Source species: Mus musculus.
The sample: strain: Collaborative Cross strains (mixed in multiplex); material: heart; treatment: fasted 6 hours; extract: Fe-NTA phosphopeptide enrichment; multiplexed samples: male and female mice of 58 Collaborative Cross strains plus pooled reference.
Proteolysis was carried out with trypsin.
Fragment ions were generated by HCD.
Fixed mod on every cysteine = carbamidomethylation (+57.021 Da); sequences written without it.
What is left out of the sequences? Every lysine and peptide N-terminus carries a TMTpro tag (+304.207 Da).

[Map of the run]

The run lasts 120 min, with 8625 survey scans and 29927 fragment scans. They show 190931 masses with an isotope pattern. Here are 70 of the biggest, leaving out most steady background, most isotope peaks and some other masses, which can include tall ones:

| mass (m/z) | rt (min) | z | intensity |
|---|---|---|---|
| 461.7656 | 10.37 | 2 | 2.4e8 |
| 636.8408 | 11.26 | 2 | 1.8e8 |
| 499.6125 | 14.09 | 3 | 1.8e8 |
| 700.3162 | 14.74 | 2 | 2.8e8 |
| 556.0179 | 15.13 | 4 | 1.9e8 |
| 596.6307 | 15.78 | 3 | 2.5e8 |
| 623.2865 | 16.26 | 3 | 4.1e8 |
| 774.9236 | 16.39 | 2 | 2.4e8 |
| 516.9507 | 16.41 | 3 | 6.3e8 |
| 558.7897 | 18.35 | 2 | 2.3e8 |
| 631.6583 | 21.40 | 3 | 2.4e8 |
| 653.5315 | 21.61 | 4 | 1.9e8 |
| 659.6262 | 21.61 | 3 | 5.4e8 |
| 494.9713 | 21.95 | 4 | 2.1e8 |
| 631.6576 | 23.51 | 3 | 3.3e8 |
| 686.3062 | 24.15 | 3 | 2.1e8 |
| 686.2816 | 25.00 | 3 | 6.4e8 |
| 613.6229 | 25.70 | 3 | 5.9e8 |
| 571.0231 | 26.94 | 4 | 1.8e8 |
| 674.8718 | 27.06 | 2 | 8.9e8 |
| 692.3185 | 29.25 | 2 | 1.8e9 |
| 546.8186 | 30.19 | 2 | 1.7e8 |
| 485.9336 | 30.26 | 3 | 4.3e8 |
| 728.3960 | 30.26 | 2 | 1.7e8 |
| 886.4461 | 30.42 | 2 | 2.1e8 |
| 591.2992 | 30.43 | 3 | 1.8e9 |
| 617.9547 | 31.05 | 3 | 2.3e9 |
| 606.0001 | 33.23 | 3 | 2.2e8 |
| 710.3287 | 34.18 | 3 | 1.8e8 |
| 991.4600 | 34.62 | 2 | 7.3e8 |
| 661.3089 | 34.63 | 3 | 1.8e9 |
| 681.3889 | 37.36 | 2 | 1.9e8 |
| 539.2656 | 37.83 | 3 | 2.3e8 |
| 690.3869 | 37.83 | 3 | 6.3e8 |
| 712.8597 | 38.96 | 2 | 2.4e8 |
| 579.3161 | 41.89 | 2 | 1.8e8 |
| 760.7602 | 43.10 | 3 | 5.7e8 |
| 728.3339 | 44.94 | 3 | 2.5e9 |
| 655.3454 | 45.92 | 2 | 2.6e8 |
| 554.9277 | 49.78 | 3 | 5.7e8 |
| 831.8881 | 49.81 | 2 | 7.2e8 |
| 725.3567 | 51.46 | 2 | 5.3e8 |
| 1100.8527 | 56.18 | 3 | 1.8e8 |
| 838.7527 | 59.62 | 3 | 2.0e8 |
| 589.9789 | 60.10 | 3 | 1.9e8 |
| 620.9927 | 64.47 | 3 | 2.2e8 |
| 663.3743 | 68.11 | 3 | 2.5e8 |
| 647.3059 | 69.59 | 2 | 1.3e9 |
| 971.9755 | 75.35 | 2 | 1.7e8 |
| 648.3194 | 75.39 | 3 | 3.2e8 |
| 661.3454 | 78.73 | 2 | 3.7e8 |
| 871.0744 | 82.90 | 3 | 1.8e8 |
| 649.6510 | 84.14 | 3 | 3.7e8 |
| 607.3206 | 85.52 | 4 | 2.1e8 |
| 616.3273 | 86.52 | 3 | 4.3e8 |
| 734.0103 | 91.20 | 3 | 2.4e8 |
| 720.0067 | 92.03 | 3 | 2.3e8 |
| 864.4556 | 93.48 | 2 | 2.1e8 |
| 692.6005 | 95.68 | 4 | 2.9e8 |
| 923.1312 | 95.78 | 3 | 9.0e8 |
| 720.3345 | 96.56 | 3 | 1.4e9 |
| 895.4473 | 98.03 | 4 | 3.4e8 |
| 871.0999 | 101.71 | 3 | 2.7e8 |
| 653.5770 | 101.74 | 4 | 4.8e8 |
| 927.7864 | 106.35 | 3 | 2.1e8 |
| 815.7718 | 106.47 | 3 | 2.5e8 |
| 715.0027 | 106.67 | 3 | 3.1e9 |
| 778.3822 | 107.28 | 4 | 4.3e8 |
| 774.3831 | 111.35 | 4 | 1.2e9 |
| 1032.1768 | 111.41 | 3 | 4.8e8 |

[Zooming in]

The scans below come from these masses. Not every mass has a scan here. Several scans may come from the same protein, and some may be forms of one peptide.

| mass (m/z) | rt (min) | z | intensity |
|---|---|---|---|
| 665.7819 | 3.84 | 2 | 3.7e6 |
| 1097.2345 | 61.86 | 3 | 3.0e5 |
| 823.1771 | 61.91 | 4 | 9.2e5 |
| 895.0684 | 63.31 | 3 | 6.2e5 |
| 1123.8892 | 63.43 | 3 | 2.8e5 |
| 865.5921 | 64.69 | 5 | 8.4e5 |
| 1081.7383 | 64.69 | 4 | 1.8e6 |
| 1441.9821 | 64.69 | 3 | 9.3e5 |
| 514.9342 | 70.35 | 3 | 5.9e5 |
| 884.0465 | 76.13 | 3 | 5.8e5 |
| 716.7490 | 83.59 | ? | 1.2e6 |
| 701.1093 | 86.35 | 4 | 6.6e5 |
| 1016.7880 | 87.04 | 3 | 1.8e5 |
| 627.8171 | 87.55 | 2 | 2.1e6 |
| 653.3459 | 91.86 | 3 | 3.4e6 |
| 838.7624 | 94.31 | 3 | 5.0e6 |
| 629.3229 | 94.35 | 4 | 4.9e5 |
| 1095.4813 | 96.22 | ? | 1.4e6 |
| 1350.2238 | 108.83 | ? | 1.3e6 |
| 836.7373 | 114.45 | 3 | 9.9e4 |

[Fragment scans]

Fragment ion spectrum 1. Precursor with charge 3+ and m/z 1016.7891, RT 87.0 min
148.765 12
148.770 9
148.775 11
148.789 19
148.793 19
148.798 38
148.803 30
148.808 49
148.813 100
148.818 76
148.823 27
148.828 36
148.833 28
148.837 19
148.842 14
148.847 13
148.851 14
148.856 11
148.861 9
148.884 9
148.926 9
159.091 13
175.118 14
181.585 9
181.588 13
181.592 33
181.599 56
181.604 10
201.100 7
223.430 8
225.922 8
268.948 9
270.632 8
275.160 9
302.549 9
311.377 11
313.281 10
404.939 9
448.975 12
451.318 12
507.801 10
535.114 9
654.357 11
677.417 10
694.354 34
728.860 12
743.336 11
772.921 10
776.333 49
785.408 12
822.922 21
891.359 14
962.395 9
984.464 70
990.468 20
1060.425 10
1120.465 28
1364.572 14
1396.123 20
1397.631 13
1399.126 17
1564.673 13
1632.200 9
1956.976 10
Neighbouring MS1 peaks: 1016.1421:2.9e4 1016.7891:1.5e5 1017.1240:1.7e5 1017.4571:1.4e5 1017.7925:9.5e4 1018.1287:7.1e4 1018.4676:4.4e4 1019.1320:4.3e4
Fragment annotation:
175.118 → y1 +R
776.333 → y7
891.359 → y8 +D
962.395 → y9 +A
1120.465 → y11 +GT
743.336 → b9++
507.801 → b6-H3PO4++
694.354 → b9-H3PO4++
822.922 → b12-H3PO4++
159.091 → imm. W
Likeliest peptide: LERLES[Phospho]EEDSIGWGTADCGPEASR (highly likely, 90%)
Source protein: Mitogen-activated protein kinase kinase kinase 4 (Map3k4, O08648)

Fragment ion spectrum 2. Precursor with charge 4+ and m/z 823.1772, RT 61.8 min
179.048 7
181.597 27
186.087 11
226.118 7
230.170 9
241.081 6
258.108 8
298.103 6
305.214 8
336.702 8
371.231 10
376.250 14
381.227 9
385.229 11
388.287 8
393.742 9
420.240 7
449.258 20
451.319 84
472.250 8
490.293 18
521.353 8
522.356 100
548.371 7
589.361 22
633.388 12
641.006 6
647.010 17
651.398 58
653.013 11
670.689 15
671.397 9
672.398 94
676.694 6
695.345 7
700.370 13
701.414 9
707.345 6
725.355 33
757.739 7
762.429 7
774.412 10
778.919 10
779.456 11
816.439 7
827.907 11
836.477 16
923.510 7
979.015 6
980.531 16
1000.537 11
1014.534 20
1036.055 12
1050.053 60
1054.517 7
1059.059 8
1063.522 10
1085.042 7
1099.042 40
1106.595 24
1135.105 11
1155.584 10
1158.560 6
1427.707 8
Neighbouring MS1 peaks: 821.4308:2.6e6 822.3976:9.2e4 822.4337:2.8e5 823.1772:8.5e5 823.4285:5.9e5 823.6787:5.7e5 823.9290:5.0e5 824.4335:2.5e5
Fragment annotation:
451.319 → y1 +K
522.356 → y2 +A
651.398 → y3 +E
779.456 → y4 +Q
836.477 → y5 +G
923.510 → y6 +S
980.531 → y7 +G
376.250 → b1 +A
490.293 → b2 +N
589.361 → b3 +V
827.907 → b12++
1063.522 → b17++
1099.042 → b18++ +A
1155.584 → b19++ +L
633.388 → y3-H2O
762.429 → y4-NH3
381.227 → y4-H2O++
672.398 → b4-H3PO4
778.919 → b12-H3PO4++
979.015 → b16-H3PO4++
1014.534 → b17-H3PO4++
1054.517 → b17-H2O++
1050.053 → b18-H3PO4++
1106.595 → b19-H3PO4++
1135.105 → b20-H3PO4++
186.087 → int GQ
226.118 → int PQ
258.108 → int QE
305.214 → cleaved tag
Likeliest peptide: ANVT[Phospho]PQSSSELRPTTTAALGSGQEAK (almost certain, 99%)
Source protein: 1-phosphatidylinositol 4,5-bisphosphate phosphodiesterase (Plcb4, Q91UZ1)

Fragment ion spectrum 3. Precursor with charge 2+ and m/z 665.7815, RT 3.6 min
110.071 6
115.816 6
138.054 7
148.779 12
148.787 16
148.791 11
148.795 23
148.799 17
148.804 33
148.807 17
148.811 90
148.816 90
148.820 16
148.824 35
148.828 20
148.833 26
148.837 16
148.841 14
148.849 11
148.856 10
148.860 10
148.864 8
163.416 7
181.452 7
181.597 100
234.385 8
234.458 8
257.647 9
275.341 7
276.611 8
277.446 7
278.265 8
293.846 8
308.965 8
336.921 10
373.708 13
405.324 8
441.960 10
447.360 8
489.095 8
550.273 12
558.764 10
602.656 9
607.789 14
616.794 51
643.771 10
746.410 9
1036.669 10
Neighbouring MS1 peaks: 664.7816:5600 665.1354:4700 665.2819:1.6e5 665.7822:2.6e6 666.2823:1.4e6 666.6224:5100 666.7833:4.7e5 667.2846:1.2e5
Fragment annotation: no ion series assigned
Likeliest peptide: no peptide assigned

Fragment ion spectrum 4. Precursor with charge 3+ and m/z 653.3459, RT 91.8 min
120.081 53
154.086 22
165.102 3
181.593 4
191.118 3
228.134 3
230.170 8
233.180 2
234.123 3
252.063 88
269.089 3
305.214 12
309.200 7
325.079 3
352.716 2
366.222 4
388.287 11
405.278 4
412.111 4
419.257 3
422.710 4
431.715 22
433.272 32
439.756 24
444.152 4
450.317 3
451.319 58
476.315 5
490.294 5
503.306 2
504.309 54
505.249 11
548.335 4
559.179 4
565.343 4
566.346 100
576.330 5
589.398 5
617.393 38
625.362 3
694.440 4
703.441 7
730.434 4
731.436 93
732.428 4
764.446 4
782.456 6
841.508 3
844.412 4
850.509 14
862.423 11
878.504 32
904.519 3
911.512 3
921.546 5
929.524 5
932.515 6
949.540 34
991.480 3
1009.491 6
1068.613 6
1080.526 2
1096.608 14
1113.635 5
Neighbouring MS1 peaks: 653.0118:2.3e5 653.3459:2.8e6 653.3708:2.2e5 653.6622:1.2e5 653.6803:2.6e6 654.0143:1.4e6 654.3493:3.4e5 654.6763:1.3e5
Fragment annotation:
451.319 → y1 +K
504.309 → b2 +AQ
617.393 → b3 +L
476.315 → a2
589.398 → a3
120.081 → imm. F
305.214 → cleaved tag
Likeliest peptide: AQLSQY[Phospho]FDAVK (less likely, 35%); AQLS[Phospho]QYFDAVK (less likely, 10%)
The fragments leave the site open.
Source protein: WW domain-binding protein 11 (Wbp11, Q923D5), if the peptide is right

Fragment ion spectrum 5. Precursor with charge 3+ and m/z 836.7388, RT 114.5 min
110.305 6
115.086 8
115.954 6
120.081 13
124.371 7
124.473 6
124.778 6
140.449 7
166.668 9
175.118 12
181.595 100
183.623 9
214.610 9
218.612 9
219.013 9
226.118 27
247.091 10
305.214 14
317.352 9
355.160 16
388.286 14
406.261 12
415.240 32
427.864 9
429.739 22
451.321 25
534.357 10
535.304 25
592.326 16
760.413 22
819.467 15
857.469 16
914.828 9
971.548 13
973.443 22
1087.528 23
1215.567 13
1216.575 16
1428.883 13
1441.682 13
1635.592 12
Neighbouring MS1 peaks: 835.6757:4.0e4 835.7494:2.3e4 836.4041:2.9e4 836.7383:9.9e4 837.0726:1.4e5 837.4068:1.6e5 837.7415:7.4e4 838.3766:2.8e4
Fragment annotation:
175.118 → y1 +R
973.443 → y7
1215.567 → y9 +EI
406.261 → b1 +T
535.304 → b2 +E
592.326 → b3 +G
760.413 → b5-H3PO4
857.469 → b6-H3PO4
355.160 → int PQE
120.081 → imm. F
305.214 → cleaved tag
1216.575 → y9 13C
Likeliest peptide: TEGVS[Phospho]PIPQEIFEYLMDR (highly likely, 90%)
Source protein: Peregrin (Brpf1, B2RRD7)

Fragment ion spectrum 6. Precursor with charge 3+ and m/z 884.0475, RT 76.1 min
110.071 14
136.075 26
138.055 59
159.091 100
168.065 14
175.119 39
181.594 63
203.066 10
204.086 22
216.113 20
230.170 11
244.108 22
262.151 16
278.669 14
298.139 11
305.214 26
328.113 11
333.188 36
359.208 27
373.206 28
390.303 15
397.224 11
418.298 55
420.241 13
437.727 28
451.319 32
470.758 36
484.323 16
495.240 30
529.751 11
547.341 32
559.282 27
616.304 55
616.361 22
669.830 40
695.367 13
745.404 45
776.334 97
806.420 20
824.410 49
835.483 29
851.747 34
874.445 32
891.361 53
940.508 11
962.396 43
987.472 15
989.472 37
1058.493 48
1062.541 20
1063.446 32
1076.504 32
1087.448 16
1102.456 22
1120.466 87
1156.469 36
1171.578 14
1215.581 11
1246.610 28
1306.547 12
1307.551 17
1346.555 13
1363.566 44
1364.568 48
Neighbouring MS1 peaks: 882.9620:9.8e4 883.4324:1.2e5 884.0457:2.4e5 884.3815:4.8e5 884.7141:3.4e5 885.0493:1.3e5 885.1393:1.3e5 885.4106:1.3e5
Compared with scan 1, the neutral mass is about 398.22 Da lighter. The peaks in common include scan 1's y1, y7, y8, y9 and y11.
Fragment annotation:
175.119 → y1 +R
262.151 → y2 +S
333.188 → y3 +A
559.282 → y5 +PE
616.304 → y6 +G
776.334 → y7 +C
891.361 → y8 +D
962.396 → y9 +A
1063.446 → y10 +T
1120.466 → y11 +G
1306.547 → y12 +W
1363.566 → y13 +G
418.298 → b1 +L
547.341 → b2 +E
1087.448 → b6
1102.456 → y11-H2O
616.361 → b3-H3PO4
745.404 → b4-H3PO4
874.445 → b5-H3PO4
989.472 → b6-H3PO4
1076.504 → b7-H3PO4
1156.469 → b7-H2O
1246.610 → b9-H3PO4
390.303 → a1
203.066 → int DS
216.113 → int GW-CO
244.108 → int GW
298.139 → int PEA
159.091 → imm. W
305.214 → cleaved tag
1307.551 → y12 13C
1364.568 → y13 13C
Likeliest peptide: LES[Phospho]EEDSIGWGTADCGPEASR (almost certain, 99%)
Source protein: Mitogen-activated protein kinase kinase kinase 4 (Map3k4, O08648)

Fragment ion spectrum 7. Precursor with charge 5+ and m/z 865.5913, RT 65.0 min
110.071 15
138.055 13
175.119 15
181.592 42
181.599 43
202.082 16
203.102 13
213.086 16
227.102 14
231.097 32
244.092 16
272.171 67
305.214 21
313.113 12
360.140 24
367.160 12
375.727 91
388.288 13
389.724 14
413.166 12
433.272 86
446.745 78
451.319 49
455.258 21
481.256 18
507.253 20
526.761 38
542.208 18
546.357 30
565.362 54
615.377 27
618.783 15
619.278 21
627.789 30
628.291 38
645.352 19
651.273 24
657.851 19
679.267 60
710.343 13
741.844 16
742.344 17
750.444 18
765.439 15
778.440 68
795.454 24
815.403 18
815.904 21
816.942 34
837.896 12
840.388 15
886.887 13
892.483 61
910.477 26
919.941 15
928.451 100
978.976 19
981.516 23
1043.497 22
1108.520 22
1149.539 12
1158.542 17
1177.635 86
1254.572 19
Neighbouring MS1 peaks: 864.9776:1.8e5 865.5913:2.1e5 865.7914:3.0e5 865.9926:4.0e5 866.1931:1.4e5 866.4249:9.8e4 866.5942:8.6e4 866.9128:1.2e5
Fragment annotation:
451.319 → y1 +K
565.362 → y2 +N
795.454 → y4 +TE
910.477 → y5 +D
981.516 → y6 +A
1177.635 → y8 +PV
657.851 → y9++ +H
815.403 → y12++ +GEE
928.451 → y14++ +PE
978.976 → y15++ +T
1043.497 → y16++ +E
1158.542 → y18++ +TE
433.272 → b1 +Q
546.357 → b2 +I
919.941 → y14-NH3++
1149.539 → y18-H2O++
615.377 → b3-H3PO4
778.440 → b4-H3PO4
892.483 → b5-H3PO4
1254.572 → b8-H3PO4
202.082 → int SN
203.102 → int TE-CO
213.086 → int TE-H2O
227.102 → int PE
231.097 → int TE
244.092 → int DQ
360.140 → int TEE
413.166 → int PEGE
542.208 → int PEGEE
679.267 → int PEGEEH
110.071 → imm. H
305.214 → cleaved tag
815.904 → y12++ 13C
Likeliest peptide: QIS[Phospho]YNCSDLDQSNVTEETPEGEEHPVADTENK (almost certain, 99%)
Source protein: SERPINE1 mRNA-binding protein 1 (Serbp1, Q9CY58)

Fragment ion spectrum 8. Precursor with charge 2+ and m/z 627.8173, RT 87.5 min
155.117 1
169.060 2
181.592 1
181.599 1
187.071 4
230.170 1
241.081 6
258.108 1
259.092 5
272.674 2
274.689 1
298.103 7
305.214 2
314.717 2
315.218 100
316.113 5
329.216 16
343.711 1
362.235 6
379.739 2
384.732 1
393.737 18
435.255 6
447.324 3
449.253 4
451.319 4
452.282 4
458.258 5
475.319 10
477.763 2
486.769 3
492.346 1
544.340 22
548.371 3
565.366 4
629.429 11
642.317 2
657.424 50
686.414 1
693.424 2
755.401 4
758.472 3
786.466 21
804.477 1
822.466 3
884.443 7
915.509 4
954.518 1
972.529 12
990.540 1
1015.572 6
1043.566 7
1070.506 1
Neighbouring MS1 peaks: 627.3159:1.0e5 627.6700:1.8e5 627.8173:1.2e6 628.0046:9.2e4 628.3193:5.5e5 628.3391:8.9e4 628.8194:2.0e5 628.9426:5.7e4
Fragment annotation: no ion series assigned
Likeliest peptide: unknown

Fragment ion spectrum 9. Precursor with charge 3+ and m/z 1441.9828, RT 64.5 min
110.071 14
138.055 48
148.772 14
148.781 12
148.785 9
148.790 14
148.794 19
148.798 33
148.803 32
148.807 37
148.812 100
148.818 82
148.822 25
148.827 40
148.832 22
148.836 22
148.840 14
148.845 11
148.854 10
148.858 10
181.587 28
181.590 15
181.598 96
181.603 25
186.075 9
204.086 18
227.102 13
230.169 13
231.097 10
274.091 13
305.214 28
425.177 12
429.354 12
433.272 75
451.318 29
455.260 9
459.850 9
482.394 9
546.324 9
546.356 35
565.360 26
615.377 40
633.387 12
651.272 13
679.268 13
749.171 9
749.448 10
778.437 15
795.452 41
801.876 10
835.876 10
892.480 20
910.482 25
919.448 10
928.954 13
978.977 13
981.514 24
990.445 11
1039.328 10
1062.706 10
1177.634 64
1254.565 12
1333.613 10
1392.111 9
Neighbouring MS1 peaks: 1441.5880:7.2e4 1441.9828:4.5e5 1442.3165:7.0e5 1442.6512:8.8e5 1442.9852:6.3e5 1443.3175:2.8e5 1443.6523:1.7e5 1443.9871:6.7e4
Same neutral mass as scan 7, in a different charge state and at about the same time. Recurring here: scan 7's b2, y1, y2, y4, y5, y6, y8 and y15++.
Fragment annotation:
451.318 → y1 +K
565.360 → y2 +N
795.452 → y4 +TE
910.482 → y5 +D
981.514 → y6 +A
1177.634 → y8 +PV
978.977 → y15++
433.272 → b1 +Q
546.356 → b2 +I
919.448 → y14-H2O++
615.377 → b3-H3PO4
778.437 → b4-H3PO4
892.480 → b5-H3PO4
1254.565 → b8-H3PO4
679.268 → int PEGEEH
110.071 → imm. H
305.214 → cleaved tag
Likeliest peptide: QIS[Phospho]YNCSDLDQSNVTEETPEGEEHPVADTENK (highly likely, 90%)
Source protein: SERPINE1 mRNA-binding protein 1 (Serbp1, Q9CY58)

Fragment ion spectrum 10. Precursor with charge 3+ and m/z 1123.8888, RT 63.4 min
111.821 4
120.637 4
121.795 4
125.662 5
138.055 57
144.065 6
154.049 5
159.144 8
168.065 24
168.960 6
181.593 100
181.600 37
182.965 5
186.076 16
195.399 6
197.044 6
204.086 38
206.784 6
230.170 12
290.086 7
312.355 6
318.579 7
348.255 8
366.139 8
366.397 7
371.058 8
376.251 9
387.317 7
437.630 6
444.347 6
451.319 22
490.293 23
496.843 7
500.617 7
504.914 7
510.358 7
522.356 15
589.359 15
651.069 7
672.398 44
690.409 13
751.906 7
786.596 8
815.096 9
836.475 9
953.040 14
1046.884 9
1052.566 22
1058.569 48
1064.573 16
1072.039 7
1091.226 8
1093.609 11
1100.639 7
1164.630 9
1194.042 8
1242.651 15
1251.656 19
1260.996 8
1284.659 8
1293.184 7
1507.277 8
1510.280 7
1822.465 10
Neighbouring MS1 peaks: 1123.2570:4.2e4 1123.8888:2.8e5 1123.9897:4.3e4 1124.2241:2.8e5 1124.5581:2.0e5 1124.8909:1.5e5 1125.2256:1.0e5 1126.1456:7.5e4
Fragment annotation:
451.319 → y1 +K
522.356 → y2 +A
836.475 → y5 +GQE
1093.609 → y8 +LGS
953.040 → y16++
376.251 → b1 +A
490.293 → b2 +N
589.359 → b3 +V
690.409 → b4 +T
1052.566 → y18-NH3++
672.398 → b4-H2O
348.255 → a1
1091.226 → parent-H3PO4+++
Likeliest peptide: ANVTPQS[Phospho]S[Phospho]SELRPTTTAALGSGQEAK (less likely, 20%); ANVTPQS[Phospho]SS[Phospho]ELRPTTTAALGSGQEAK (less likely, 15%); ANVT[Phospho]PQS[Phospho]SSELRPTTTAALGSGQEAK (less likely, 10%); ANVT[Phospho]PQSS[Phospho]SELRPTTTAALGSGQEAK (less likely, 10%)
The fragments leave the site open.
Source protein: 1-phosphatidylinositol 4,5-bisphosphate phosphodiesterase (Plcb4, Q91UZ1), if the peptide is right

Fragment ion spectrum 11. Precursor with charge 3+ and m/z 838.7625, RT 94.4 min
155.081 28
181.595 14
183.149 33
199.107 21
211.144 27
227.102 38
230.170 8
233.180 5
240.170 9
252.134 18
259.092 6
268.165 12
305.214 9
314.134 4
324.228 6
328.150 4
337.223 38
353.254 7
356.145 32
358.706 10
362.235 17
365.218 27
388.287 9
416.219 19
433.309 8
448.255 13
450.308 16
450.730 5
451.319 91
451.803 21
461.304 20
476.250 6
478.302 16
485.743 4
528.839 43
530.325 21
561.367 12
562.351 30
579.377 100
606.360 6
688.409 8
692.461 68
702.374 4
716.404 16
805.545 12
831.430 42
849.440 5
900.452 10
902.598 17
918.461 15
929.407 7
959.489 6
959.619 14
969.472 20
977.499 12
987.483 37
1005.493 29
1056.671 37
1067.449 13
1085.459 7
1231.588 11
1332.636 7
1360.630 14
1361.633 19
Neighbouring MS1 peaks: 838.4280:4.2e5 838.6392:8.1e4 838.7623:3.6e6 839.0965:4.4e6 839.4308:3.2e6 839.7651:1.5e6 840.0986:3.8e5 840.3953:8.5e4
Fragment annotation:
451.319 → y1 +K
579.377 → y2 +Q
692.461 → y3 +L
805.545 → y4 +L
902.598 → y5 +P
451.803 → y5++
959.619 → y6 +G
1056.671 → y7 +P
528.839 → y7++
362.235 → b1 +G
461.304 → b2 +V
929.407 → b5 +S[Phospho]WD
561.367 → y2-H2O
562.351 → y2-NH3
530.325 → b3-H3PO4
716.404 → b4-H3PO4
831.430 → b5-H3PO4
918.461 → b6-H3PO4
1005.493 → b7-H3PO4
1085.459 → b7-H2O
1231.588 → b9-H3PO4
1360.630 → b10-H3PO4
433.309 → a2
155.081 → int PG
183.149 → int PL-CO
199.107 → int PE-CO
211.144 → int PL
227.102 → int PE
252.134 → int PGP
259.092 → int EE
268.165 → int GPL
314.134 → int SPE
324.228 → int PLL
356.145 → int PEE
365.218 → int PGPL
478.302 → int PGPLL
606.360 → int PGPLLQ
305.214 → cleaved tag
1361.633 → b10-H3PO4 13C
Likeliest peptide: GVS[Phospho]WDSSPEEPGPLLQK (almost certain, 99%)
Source protein: Inositol 1,4,5-triphosphate receptor associated 1 (Irag1, Q9WUX5)

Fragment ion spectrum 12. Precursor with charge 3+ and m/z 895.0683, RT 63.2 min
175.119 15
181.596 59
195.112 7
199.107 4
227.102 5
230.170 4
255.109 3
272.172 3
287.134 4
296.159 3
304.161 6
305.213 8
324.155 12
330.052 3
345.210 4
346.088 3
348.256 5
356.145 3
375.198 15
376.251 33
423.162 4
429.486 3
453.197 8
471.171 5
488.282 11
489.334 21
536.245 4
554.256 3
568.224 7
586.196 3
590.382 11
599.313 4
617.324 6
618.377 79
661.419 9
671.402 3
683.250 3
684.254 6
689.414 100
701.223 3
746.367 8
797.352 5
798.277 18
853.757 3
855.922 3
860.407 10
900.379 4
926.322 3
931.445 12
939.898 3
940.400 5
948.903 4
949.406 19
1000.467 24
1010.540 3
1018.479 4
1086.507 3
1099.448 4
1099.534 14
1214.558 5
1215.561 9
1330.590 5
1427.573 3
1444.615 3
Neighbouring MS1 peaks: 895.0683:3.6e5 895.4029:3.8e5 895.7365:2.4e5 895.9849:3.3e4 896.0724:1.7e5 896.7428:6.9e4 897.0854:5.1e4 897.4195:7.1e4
Fragment annotation:
175.119 → y1 +R
304.161 → y2 +E
375.198 → y3 +A
488.282 → y4 +L
617.324 → y5 +E
746.367 → y6 +E
860.407 → y7 +N
931.445 → y8 +A
1427.573 → y12
376.251 → b1 +A
489.334 → b2 +L
618.377 → b3 +E
689.414 → b4 +A
287.134 → y2-NH3
599.313 → y5-H2O
1000.467 → y9-H3PO4
1099.534 → y10-H3PO4
1214.558 → y11-H3PO4
1444.615 → y13-H3PO4
900.379 → y16-H3PO4++
948.903 → y17-H3PO4++
671.402 → b4-H2O
348.256 → a1
590.382 → a3
661.419 → a4
195.112 → int PP
199.107 → int PE-CO
227.102 → int PE
324.155 → int PPE
346.088 → int DDD
356.145 → int PEE
453.197 → int PPEE
471.171 → int PEED
568.224 → int PPEED
586.196 → int PEEDD
683.250 → int PPEEDD
701.223 → int PEEDDD
305.213 → cleaved tag
Likeliest peptide: ALEAPPEEDDDVS[Phospho]ANEELAER (almost certain, 99%)
Source protein: U2 small nuclear ribonucleoprotein auxiliary factor 35 kDa subunit-related protein 2-like (Zrsr2-ps1, Q64707)

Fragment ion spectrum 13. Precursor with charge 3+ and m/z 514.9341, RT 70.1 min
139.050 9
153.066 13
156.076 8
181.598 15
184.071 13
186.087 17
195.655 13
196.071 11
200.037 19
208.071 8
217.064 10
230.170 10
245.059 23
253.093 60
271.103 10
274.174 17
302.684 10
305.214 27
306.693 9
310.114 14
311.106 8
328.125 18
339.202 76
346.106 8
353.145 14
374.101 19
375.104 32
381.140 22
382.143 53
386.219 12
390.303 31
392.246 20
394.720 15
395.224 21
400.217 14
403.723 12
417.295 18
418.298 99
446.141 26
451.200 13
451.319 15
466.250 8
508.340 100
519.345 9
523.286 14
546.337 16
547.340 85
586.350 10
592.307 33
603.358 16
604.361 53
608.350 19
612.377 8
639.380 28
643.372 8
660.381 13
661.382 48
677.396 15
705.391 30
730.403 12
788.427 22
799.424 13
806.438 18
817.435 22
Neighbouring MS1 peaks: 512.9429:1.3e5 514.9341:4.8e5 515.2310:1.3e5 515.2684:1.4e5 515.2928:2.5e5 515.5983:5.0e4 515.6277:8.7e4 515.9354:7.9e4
Fragment annotation:
451.319 → y1 +K
508.340 → y2 +G
639.380 → y3 +M
392.246 → b1 +S
523.286 → b2 +M
592.307 → b3-H3PO4
705.391 → b4-H3PO4
806.438 → b5-H3PO4
305.214 → cleaved tag
Likeliest peptide: SMS[Phospho]LTMGK (highly likely, 90%); SMSLT[Phospho]MGK (less likely, 5%)
The fragments leave the site open.
Source protein: Inositol 1,4,5-triphosphate receptor associated 1 (Irag1, Q9WUX5)

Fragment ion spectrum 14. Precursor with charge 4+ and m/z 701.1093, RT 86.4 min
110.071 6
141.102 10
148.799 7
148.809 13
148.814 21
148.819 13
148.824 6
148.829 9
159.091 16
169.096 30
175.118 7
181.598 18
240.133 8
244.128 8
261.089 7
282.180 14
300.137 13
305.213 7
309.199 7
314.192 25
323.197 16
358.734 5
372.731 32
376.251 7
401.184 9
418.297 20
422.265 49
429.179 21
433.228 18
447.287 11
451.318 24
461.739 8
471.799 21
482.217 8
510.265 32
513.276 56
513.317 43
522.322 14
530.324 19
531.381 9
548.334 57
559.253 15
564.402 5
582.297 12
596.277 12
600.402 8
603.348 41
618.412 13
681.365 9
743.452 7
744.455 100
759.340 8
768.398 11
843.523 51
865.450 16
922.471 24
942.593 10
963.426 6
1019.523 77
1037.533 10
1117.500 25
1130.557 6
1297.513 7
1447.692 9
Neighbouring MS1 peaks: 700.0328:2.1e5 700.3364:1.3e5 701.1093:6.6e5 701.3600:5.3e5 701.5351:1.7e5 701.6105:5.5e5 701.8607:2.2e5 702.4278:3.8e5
Fragment annotation:
175.118 → y1 +R
513.276 → y5
963.426 → y9
482.217 → y9++
1117.500 → y11 +PG
559.253 → y11++
376.251 → b1 +A
447.287 → b2 +A
548.334 → b3 +T
744.455 → b5 +PV
843.523 → b6 +V
942.593 → b7 +V
582.297 → y6-H3PO4
681.365 → y7-H3PO4
768.398 → y8-H3PO4
865.450 → y9-H3PO4
433.228 → y9-H3PO4++
922.471 → y10-H3PO4
461.739 → y10-H3PO4++
1019.523 → y11-H3PO4
510.265 → y11-H3PO4++
1447.692 → y15-H3PO4
530.324 → b3-H2O
141.102 → int AP-CO
169.096 → int AP
240.133 → int AAP
244.128 → int TAA
261.089 → int ME
300.137 → int PAM
429.179 → int PAME
305.213 → cleaved tag
Likeliest peptide: AATPVVVTAAAPAMEPGPSVS[Phospho]PGPSR (almost certain, 98%)
Source protein: Tripartite motif-containing 35 (Trim35, A0A0R4J031)

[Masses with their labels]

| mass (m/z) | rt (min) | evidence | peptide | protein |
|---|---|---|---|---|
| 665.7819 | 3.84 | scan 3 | unknown | - |
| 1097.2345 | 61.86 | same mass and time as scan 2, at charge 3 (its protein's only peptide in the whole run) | ANVT[Phospho]PQSSSELRPTTTAALGSGQEAK | Plcb4 (rests on one peptide) |
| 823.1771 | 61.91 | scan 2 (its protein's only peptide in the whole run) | ANVT[Phospho]PQSSSELRPTTTAALGSGQEAK | Plcb4 (rests on one peptide) |
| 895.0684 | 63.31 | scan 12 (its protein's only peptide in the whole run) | ALEAPPEEDDDVS[Phospho]ANEELAER | Zrsr2-ps1 (rests on one peptide) |
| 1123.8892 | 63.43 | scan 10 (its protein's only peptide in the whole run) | ANVTPQS[Phospho]S[Phospho]SELRPTTTAALGSGQEAK (only a guess) | Plcb4, if the peptide is right (rests on one peptide) |
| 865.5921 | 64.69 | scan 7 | QIS[Phospho]YNCSDLDQSNVTEETPEGEEHPVADTENK | Serbp1 |
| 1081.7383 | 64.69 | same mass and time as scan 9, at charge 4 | QIS[Phospho]YNCSDLDQSNVTEETPEGEEHPVADTENK | Serbp1 |
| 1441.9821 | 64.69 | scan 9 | QIS[Phospho]YNCSDLDQSNVTEETPEGEEHPVADTENK | Serbp1 |
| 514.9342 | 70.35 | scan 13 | SMS[Phospho]LTMGK (site uncertain) | Irag1 |
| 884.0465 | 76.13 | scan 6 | LES[Phospho]EEDSIGWGTADCGPEASR | Map3k4 |
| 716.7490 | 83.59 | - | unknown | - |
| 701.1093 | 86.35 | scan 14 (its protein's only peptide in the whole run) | AATPVVVTAAAPAMEPGPSVS[Phospho]PGPSR | Trim35 (rests on one peptide) |
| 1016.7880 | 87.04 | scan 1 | LERLES[Phospho]EEDSIGWGTADCGPEASR | Map3k4 |
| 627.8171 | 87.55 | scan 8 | unknown | - |
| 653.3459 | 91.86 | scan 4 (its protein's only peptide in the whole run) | AQLSQY[Phospho]FDAVK (only a guess) | Wbp11, if the peptide is right (rests on one peptide) |
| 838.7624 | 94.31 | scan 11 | GVS[Phospho]WDSSPEEPGPLLQK | Irag1 |
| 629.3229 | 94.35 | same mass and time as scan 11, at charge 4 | GVS[Phospho]WDSSPEEPGPLLQK | Irag1 |
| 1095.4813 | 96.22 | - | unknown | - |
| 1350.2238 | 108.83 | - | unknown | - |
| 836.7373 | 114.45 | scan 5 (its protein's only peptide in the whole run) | TEGVS[Phospho]PIPQEIFEYLMDR | Brpf1 (rests on one peptide) |

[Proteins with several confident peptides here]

- Scans 1 and 6: 2 peptides of Mitogen-activated protein kinase kinase kinase 4 (Map3k4, O08648). These scans cover residues 487-510 of its 1597 residues.
- Scans 11 and 13: 2 peptides of Inositol 1,4,5-triphosphate receptor associated 1 (Irag1, Q9WUX5). These scans cover residues 380-396 and 668-675 of its 899 residues.